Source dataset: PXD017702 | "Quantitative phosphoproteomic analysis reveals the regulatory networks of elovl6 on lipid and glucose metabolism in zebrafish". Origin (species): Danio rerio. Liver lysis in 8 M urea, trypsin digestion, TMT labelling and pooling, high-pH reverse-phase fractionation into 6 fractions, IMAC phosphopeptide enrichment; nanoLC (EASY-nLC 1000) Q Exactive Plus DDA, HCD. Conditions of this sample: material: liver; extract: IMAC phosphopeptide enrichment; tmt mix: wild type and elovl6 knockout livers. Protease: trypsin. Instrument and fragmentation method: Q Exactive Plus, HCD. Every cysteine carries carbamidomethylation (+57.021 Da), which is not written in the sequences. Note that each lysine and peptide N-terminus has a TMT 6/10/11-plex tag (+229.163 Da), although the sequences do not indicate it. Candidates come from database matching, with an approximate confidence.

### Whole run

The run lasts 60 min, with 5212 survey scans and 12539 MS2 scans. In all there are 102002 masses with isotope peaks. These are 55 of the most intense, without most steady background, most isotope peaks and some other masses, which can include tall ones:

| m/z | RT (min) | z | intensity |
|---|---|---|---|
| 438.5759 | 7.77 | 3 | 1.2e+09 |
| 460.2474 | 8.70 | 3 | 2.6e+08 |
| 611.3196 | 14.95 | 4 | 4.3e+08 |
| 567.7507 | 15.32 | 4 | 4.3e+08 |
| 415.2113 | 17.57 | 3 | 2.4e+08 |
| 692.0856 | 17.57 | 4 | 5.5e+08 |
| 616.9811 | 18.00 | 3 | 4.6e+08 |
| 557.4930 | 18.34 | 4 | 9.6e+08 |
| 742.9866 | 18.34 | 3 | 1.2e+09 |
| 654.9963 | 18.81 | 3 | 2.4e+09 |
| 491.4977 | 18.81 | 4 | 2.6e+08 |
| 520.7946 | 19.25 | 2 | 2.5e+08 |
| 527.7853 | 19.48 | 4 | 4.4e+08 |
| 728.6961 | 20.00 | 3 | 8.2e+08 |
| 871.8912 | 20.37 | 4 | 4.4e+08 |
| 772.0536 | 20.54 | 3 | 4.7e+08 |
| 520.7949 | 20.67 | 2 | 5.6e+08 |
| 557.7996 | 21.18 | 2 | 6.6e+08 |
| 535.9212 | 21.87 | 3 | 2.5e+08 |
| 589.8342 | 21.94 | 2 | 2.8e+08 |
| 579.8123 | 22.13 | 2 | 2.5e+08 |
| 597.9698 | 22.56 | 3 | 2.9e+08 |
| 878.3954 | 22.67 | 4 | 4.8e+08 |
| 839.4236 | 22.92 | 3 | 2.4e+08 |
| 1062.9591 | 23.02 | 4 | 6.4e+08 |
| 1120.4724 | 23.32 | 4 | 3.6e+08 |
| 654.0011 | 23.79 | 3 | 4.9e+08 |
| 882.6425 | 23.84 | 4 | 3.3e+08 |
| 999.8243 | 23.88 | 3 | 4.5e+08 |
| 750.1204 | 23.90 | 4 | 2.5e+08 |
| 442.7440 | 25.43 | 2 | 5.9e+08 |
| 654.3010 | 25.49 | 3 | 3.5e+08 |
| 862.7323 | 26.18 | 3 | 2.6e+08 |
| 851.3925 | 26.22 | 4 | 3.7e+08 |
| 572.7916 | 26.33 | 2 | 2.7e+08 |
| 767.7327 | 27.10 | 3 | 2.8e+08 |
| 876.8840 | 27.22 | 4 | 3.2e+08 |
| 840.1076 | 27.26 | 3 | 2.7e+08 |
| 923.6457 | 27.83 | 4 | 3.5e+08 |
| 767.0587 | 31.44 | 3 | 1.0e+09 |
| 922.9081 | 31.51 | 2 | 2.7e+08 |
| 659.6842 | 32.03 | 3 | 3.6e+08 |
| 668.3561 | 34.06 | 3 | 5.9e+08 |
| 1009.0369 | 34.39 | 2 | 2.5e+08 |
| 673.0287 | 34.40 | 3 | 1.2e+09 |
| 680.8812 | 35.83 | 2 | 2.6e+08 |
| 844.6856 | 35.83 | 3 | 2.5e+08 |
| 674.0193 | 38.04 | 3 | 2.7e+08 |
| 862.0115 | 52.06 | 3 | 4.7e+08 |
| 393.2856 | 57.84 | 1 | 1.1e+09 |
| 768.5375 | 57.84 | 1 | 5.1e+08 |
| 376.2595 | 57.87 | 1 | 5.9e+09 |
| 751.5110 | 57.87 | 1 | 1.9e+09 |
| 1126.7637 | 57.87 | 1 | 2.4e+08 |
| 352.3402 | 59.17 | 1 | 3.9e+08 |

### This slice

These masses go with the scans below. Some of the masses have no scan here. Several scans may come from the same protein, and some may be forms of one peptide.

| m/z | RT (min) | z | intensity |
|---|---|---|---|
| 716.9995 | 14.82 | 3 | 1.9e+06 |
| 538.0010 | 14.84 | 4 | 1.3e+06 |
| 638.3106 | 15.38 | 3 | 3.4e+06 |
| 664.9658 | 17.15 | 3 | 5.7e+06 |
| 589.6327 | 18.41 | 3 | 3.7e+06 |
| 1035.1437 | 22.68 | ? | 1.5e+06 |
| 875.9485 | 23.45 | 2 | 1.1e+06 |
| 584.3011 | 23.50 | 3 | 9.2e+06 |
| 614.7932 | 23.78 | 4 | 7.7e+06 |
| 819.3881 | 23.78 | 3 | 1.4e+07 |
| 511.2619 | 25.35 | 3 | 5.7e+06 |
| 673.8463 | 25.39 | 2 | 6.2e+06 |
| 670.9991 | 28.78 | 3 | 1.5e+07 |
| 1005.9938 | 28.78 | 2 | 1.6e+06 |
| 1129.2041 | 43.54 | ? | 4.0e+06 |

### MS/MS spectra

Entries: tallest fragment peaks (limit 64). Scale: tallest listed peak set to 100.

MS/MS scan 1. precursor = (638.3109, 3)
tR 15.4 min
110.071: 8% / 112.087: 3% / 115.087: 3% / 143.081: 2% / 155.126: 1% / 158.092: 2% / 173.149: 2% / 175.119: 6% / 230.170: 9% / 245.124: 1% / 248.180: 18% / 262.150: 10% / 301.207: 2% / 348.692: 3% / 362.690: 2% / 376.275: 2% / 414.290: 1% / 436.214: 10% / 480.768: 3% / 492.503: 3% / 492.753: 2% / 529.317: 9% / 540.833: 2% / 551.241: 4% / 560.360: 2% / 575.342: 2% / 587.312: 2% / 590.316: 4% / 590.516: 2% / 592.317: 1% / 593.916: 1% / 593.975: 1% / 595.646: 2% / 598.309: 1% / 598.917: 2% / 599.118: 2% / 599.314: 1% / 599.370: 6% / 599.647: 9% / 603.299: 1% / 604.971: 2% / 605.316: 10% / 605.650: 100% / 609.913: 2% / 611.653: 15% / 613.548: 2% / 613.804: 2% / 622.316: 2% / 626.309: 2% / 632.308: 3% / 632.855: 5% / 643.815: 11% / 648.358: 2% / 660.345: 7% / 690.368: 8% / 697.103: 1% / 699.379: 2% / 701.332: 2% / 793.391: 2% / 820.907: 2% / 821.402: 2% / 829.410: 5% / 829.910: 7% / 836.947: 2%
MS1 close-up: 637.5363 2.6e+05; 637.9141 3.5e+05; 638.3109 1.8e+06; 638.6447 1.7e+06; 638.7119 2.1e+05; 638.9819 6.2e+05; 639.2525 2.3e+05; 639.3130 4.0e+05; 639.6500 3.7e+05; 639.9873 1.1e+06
Peak identities:
605.65 → parent-H3PO4^3
643.82 → y10-H3PO4^2
436.21 → y4
262.15 → y2
529.32 → b3
230.17 → cleaved tag
110.07 → immonium H
690.37 → b9-H3PO4^2
175.12 → y1
632.86 → b8-H3PO4^2
551.24 → y5
112.09 → immonium R-NH3
632.31 → parent-H2O^3
301.21 → b1
701.33 → y11-H3PO4^2
575.34 → b7-H3PO4^2
158.09 → y1-NH3
540.83 → b6^2
245.12 → y2-NH3
414.29 → b2
Putative peptide: ALDGHKS(+79.97)DDSSSR, probability 99%

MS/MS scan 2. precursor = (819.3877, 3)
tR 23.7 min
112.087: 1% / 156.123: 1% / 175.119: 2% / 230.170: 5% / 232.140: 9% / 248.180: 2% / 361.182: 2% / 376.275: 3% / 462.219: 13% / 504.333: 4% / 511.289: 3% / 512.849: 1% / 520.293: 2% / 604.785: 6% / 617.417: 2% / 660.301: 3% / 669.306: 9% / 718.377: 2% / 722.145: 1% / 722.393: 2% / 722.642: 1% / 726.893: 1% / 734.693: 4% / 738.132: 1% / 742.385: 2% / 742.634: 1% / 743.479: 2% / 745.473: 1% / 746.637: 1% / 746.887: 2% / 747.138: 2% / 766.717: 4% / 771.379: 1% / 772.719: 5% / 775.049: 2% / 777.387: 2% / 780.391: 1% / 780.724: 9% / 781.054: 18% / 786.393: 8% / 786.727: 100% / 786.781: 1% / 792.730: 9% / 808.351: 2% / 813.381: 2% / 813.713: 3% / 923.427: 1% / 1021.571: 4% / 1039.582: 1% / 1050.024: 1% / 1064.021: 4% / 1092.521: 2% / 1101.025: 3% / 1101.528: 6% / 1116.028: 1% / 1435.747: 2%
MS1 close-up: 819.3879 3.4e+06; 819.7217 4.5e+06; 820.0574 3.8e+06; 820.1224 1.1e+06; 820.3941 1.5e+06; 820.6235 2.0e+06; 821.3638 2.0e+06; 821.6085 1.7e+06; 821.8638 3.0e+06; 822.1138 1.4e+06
Peak identities:
786.73 → parent-H3PO4^3
462.22 → y7^2
232.14 → y2
669.31 → y11^2
604.79 → y10^2
1101.53 → b5-H2O
230.17 → cleaved tag
1064.02 → b14-H3PO4^2
1021.57 → b5-H3PO4
660.30 → y11-H2O^2
813.71 → parent-NH3^3
511.29 → b5-H3PO4^2
361.18 → y3
175.12 → y1
808.35 → y13^2
1435.75 → b9-H3PO4
743.48 → b3-H3PO4
813.38 → parent-H2O^3
718.38 → b9-H3PO4^2
112.09 → immonium R-NH3
923.43 → y7
Putative peptide: S(+79.97)KSYDEGLDNYREEGR, probability 45% / SKS(+79.97)YDEGLDNYREEGR, probability 40%

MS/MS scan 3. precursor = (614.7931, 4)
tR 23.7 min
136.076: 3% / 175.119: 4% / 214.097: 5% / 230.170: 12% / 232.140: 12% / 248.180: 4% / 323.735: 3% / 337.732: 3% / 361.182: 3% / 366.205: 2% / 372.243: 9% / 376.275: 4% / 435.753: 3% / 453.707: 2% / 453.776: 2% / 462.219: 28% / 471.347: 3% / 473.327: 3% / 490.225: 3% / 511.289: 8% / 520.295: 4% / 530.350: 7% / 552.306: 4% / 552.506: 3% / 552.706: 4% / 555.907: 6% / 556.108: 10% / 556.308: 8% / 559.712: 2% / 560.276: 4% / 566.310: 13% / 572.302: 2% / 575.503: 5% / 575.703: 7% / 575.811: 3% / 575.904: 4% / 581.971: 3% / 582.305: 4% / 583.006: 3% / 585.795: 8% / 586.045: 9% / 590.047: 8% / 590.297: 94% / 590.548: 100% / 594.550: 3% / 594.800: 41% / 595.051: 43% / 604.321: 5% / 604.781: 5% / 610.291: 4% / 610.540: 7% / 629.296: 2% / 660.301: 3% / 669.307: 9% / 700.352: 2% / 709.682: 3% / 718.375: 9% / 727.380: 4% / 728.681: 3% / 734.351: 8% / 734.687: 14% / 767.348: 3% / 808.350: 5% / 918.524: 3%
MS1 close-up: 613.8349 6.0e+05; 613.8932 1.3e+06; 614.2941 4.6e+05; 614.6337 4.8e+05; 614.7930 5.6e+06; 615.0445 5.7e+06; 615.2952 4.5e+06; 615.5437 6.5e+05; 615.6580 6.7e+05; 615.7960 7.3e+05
Peak identities:
590.55 → parent-H3PO4^4 M+1
590.30 → parent-H3PO4^4
462.22 → y7^2
232.14 → y2
230.17 → cleaved tag
718.38 → b9-H3PO4^2
669.31 → y11^2
372.24 → b3-H3PO4^2
511.29 → b5-H3PO4^2
610.54 → parent-NH3^4
604.32 → b7-H3PO4^2
808.35 → y13^2
604.78 → y10^2
610.29 → parent-H2O^4
175.12 → y1
560.28 → b5^2
136.08 → immonium Y
490.23 → y4
337.73 → b2^2
361.18 → y3
660.30 → y11-H2O^2
575.81 → b6-H3PO4^2
453.71 → y7-NH3^2
453.78 → b4-H3PO4^2
629.30 → y5-NH3
Putative peptide: SKS(+79.97)YDEGLDNYREEGR, probability 75% / S(+79.97)KSYDEGLDNYREEGR, probability 20%

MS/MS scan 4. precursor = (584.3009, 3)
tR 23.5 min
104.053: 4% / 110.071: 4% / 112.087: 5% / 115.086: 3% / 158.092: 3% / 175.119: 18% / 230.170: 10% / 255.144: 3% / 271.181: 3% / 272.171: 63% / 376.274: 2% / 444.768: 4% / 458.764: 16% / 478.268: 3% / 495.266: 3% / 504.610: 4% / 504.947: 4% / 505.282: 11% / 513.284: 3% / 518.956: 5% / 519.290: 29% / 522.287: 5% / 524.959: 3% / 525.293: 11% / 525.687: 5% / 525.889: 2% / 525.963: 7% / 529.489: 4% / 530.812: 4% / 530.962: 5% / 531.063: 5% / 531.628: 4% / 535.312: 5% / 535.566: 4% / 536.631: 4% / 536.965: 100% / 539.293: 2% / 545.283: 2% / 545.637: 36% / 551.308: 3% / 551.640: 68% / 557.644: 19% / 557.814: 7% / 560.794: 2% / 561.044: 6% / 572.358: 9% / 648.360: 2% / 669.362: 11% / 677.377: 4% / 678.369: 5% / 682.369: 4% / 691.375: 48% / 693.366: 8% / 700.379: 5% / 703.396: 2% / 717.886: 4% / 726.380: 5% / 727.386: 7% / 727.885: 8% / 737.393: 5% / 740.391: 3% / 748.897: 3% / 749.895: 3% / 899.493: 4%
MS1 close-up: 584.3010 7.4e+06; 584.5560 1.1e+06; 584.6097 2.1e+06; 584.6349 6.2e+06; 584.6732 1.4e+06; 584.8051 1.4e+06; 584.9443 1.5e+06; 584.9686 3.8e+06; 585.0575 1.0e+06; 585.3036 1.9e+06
Peak identities:
551.64 → parent-H3PO4^3
272.17 → y2
691.38 → b12-H3PO4^2
175.12 → y1
458.76 → b7^2
230.17 → cleaved tag
572.36 → b4
557.81 → b9^2
112.09 → immonium R-NH3
737.39 → y7-H3PO4
899.49 → b7-NH3
104.05 → immonium M
255.14 → y2-NH3
158.09 → y1-NH3
703.40 → b5
539.29 → y5-H3PO4
Putative peptide: GATIMGRPTPTS(+79.97)PR, probability 90%

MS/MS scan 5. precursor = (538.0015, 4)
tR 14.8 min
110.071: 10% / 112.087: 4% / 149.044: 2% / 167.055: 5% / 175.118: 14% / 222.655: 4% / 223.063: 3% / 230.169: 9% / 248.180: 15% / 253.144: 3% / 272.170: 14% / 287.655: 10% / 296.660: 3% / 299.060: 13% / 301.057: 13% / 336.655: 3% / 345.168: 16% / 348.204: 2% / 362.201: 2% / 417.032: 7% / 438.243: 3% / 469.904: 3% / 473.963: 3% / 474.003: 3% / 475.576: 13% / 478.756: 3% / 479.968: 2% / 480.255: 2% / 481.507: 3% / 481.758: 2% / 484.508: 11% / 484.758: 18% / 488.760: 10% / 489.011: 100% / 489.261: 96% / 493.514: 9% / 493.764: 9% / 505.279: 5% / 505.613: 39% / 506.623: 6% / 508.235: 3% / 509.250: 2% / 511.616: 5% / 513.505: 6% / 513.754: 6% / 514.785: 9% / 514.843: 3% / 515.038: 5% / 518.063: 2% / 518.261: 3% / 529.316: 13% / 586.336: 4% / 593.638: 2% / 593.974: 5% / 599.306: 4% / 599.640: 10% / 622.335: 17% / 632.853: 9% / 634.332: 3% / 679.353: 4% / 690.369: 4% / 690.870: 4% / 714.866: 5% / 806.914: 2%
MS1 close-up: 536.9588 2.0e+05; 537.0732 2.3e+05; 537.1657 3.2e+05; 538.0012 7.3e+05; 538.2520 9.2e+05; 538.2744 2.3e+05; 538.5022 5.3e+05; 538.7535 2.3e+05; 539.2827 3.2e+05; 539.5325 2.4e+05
Peak identities:
345.17 → y6-H3PO4^2
175.12 → y1
529.32 → b3
287.66 → y5-H3PO4^2
110.07 → immonium H
230.17 → cleaved tag
632.85 → b8-H3PO4^2
513.51 → parent-H3PO4^4
513.75 → parent-H3PO4^4 M+1
505.28 → y4
690.87 → b9-H3PO4^2 M+1
690.37 → b9-H3PO4^2
112.09 → immonium R-NH3
586.34 → b4
253.14 → y4^2
362.20 → b5^2
Putative peptide: ALDGHKS(+79.97)DDS(+79.97)SSRR, probability 85% / ALDGHKS(+79.97)DDSSS(+79.97)RR, probability 5% / ALDGHKS(+79.97)DDSS(+79.97)SRR, probability 5%

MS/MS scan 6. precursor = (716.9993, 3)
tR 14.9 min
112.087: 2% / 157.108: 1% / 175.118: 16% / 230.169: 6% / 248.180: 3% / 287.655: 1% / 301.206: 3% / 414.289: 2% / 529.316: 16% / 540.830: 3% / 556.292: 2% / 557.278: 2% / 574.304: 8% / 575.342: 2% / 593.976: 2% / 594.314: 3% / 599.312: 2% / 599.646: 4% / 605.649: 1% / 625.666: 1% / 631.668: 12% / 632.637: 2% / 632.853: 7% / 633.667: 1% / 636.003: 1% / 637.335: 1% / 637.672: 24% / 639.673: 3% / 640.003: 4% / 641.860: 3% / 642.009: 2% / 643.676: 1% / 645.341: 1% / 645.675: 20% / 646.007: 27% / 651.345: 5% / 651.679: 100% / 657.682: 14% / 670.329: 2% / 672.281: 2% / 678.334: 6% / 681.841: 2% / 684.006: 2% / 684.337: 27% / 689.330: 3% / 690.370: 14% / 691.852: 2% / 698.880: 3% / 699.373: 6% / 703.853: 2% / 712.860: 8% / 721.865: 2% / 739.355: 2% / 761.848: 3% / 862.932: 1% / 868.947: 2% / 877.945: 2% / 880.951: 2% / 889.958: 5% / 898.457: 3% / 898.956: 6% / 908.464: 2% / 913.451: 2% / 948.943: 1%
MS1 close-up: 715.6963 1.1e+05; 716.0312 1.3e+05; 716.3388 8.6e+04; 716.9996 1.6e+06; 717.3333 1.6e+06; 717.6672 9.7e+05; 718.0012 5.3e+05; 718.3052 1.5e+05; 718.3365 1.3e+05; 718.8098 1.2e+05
Peak identities:
684.34 → parent-H3PO4^3
175.12 → y1
529.32 → b3
690.37 → b9-H3PO4^2
574.30 → y5-H3PO4
632.85 → b8-H3PO4^2
230.17 → cleaved tag
761.85 → y11-H3PO4^2
689.33 → y6-H3PO4
301.21 → b1
540.83 → b6^2
739.36 → b9^2
575.34 → b7-H3PO4^2
681.84 → b8^2
672.28 → y5
414.29 → b2
112.09 → immonium R-NH3
287.66 → y5-H3PO4^2
157.11 → y1-H2O
Putative peptide: ALDGHKS(+79.97)DDSS(+79.97)SRR, probability 40% / ALDGHKS(+79.97)DDSSS(+79.97)RR, probability 35% / ALDGHKS(+79.97)DDS(+79.97)SSRR, probability 20%

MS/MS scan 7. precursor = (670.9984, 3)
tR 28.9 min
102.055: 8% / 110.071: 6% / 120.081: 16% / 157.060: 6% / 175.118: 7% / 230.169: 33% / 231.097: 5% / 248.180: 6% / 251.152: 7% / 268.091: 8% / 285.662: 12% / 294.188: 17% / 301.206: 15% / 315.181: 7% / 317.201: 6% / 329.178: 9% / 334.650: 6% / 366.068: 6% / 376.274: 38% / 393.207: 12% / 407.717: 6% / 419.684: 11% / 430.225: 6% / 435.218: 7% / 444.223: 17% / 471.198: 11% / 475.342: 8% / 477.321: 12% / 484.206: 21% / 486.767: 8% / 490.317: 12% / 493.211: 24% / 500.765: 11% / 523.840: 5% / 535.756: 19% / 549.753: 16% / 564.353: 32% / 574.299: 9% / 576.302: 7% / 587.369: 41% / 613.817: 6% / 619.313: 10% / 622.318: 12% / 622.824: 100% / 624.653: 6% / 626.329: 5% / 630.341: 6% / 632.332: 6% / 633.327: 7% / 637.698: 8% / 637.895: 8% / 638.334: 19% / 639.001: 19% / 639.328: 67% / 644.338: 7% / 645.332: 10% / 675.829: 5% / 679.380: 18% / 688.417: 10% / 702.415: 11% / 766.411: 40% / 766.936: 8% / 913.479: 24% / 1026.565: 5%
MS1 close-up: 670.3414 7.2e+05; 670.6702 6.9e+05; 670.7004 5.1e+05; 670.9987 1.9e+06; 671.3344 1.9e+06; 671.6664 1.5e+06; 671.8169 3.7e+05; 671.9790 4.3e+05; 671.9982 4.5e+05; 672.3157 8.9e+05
Peak identities:
766.41 → y5
376.27 → y1
230.17 → cleaved tag
564.35 → y3
913.48 → y6
493.21 → b6^2
484.21 → b6-H2O^2
638.33 → parent-H3PO4^3
679.38 → y4
444.22 → b6-H3PO4^2
549.75 → b7^2
120.08 → immonium F
477.32 → y2
285.66 → b3-H3PO4^2
500.77 → b7-H3PO4^2
419.68 → b5-H2O^2
329.18 → b4-H3PO4^2
574.30 → b8-H3PO4^2
102.06 → immonium E
251.15 → b2^2
334.65 → b3^2
1026.57 → y7
Putative peptide: RDS(+79.97)STEIFSDSTK, probability 95%

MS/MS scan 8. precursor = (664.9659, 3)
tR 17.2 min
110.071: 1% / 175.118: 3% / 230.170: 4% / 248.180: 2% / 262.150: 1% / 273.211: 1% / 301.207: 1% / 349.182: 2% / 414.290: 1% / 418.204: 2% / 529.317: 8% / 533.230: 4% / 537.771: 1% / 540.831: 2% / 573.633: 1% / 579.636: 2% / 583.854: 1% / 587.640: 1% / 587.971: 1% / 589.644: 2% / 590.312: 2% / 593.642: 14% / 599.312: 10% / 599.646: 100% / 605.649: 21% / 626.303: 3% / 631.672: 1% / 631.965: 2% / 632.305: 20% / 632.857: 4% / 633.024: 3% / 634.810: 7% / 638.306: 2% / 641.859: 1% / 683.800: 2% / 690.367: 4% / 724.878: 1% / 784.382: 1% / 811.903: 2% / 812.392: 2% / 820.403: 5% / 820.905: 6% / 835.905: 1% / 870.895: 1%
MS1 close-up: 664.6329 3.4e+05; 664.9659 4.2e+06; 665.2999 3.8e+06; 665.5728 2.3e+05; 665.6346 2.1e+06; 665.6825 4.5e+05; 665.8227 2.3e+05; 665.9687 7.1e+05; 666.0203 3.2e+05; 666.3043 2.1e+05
Compared with scan 1, this peptide measures about 79.97 Da heavier. Shared peaks include that scan's b1, b2, b3, b6^2, y1 and y2.
Peak identities:
632.31 → parent-H3PO4^3
529.32 → b3
230.17 → cleaved tag
690.37 → b9-H3PO4^2
632.86 → b8-H3PO4^2
533.23 → y5-H3PO4
175.12 → y1
418.20 → y4-H3PO4
540.83 → b6^2
683.80 → y10-H3PO4^2
349.18 → y3
262.15 → y2
301.21 → b1
414.29 → b2
110.07 → immonium H
273.21 → a1
Putative peptide: ALDGHKS(+79.97)DDS(+79.97)SSR, probability 90% / ALDGHKS(+79.97)DDSS(+79.97)SR, probability 5%

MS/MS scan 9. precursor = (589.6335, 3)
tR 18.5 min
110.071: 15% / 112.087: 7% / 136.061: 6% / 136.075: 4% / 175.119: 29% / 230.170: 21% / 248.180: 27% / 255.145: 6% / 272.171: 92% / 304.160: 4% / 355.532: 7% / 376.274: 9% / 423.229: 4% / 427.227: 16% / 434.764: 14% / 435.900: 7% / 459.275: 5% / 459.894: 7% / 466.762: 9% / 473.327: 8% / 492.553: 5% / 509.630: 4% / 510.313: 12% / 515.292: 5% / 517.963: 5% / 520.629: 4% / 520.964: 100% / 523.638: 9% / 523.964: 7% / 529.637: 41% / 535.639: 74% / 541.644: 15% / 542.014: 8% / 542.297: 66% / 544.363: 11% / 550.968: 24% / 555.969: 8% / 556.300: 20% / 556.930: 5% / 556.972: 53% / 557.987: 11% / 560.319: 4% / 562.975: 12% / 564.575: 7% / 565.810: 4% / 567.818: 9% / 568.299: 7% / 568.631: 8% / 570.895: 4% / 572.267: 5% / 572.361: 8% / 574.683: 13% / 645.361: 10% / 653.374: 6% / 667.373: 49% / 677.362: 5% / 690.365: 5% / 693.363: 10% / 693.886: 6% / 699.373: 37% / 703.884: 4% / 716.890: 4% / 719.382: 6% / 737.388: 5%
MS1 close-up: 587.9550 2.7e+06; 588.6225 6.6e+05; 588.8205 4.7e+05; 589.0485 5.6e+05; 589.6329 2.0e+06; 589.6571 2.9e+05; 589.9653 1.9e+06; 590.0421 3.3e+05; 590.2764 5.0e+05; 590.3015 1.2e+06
Against scan 4, the neutral mass is about 16.00 Da heavier. The peaks in common include that scan's b4, y1 and y2. Shifted by that mass, divided by the ion's charge: that scan's b7^2 to 466.76, b9^2 to 565.81.
Peak identities:
272.17 → y2
556.97 → parent-H3PO4^3
699.37 → b12-H3PO4^2
175.12 → y1
230.17 → cleaved tag
544.36 → a4
466.76 → b7^2
568.63 → parent-CH4SO^3 M+1
572.36 → b4
112.09 → immonium R-NH3
568.30 → parent-CH4SO^3
255.15 → y2-NH3
737.39 → y7-H3PO4
515.29 → b8^2
459.28 → b3
565.81 → b9^2
Putative peptide: GATIM(+15.99)GRPTPTS(+79.97)PR, probability 98%

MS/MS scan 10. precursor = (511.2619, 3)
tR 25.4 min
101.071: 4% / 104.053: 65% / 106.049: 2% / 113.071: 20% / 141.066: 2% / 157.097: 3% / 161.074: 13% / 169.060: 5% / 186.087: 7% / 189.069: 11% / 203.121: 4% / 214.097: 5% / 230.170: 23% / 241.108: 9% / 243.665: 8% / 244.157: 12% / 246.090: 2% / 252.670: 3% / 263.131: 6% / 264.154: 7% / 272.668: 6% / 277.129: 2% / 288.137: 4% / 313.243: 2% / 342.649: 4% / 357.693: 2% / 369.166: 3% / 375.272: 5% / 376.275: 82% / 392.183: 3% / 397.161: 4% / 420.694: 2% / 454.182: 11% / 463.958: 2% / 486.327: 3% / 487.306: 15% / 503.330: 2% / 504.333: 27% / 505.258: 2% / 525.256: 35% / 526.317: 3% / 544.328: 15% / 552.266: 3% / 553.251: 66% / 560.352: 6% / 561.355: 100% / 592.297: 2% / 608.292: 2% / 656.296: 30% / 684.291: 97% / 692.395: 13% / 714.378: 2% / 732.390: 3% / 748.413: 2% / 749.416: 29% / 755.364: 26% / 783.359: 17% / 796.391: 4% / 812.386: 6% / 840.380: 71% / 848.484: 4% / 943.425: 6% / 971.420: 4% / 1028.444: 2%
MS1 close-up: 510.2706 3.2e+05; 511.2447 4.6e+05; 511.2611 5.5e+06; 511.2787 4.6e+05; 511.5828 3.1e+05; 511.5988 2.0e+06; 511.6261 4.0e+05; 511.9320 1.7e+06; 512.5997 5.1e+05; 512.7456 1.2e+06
Peak identities:
684.29 → b4
749.42 → y4
230.17 → cleaved tag
783.36 → b5
848.48 → y5
732.39 → y4-NH3
505.26 → parent-H2O^3
Putative peptide: TADS(+79.97)VCGKR, probability 25% / T(+79.97)ADSVCGKR, probability 10%

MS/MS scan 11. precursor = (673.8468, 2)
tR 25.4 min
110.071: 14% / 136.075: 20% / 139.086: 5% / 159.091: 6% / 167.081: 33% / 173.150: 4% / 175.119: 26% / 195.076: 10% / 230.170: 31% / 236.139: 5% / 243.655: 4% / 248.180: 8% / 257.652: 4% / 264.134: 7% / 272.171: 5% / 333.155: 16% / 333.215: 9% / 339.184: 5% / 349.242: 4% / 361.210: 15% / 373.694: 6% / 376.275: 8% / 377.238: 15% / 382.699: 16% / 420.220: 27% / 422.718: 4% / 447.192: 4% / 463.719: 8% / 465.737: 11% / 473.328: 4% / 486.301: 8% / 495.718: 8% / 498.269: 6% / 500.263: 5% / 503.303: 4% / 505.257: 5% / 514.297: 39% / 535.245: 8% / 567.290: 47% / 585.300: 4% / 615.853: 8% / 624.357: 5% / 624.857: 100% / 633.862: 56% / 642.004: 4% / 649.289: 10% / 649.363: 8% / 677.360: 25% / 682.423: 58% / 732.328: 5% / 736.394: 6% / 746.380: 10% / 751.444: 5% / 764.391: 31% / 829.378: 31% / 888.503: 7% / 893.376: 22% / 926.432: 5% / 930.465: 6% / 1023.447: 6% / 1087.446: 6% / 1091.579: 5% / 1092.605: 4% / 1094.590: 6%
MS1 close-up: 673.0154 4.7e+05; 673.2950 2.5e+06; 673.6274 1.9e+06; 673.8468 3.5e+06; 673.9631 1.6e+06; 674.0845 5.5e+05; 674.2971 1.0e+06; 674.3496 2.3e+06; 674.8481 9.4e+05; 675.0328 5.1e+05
Peak identities:
624.86 → parent-H3PO4^2
682.42 → y6
567.29 → b3-H3PO4
230.17 → cleaved tag
175.12 → y1
361.21 → b1
110.07 → immonium H
333.22 → a1
888.50 → y8-H3PO4
498.27 → b2
751.44 → y7-H3PO4
Putative peptide: MHS(+79.97)PPTIVR, probability 98%

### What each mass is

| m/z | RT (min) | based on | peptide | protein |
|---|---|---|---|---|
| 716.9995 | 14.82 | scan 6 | ALDGHKS(+79.97)DDSS(+79.97)SRR (site uncertain) | arhgap21b |
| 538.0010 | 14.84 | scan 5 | ALDGHKS(+79.97)DDS(+79.97)SSRR (site uncertain) | arhgap21b |
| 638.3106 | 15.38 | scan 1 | ALDGHKS(+79.97)DDSSSR | arhgap21b |
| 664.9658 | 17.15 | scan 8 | ALDGHKS(+79.97)DDS(+79.97)SSR (site uncertain) | arhgap21b |
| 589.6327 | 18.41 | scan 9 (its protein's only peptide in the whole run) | GATIM(+15.99)GRPTPTS(+79.97)PR | si:ch211-261d7.3 (rests on one peptide) |
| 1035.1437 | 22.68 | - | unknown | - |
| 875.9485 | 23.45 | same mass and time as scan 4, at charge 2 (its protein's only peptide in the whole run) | GATIMGRPTPTS(+79.97)PR | si:ch211-261d7.3 (rests on one peptide) |
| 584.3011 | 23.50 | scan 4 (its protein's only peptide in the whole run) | GATIMGRPTPTS(+79.97)PR | si:ch211-261d7.3 (rests on one peptide) |
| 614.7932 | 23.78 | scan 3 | SKS(+79.97)YDEGLDNYREEGR (site uncertain) | arhgap21b |
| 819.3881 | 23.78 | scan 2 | S(+79.97)KSYDEGLDNYREEGR (site uncertain) | arhgap21b |
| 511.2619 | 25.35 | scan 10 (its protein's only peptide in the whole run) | TADS(+79.97)VCGKR (only a guess) | dpf3, if the peptide is right (rests on one peptide) |
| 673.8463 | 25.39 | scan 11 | MHS(+79.97)PPTIVR | mast4 |
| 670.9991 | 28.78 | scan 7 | RDS(+79.97)STEIFSDSTK | arhgap21b |
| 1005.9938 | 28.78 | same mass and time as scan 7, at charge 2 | RDS(+79.97)STEIFSDSTK | arhgap21b |
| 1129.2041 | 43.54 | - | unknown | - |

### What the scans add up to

- Scans 1, 2, 3, 5, 6, 7 and 8: 4 peptides of Rho GTPase-activating protein 21 isoform X1 (arhgap21b, F1QST2). These scans cover residues 764-779 and 793-818 of its 1793 residues.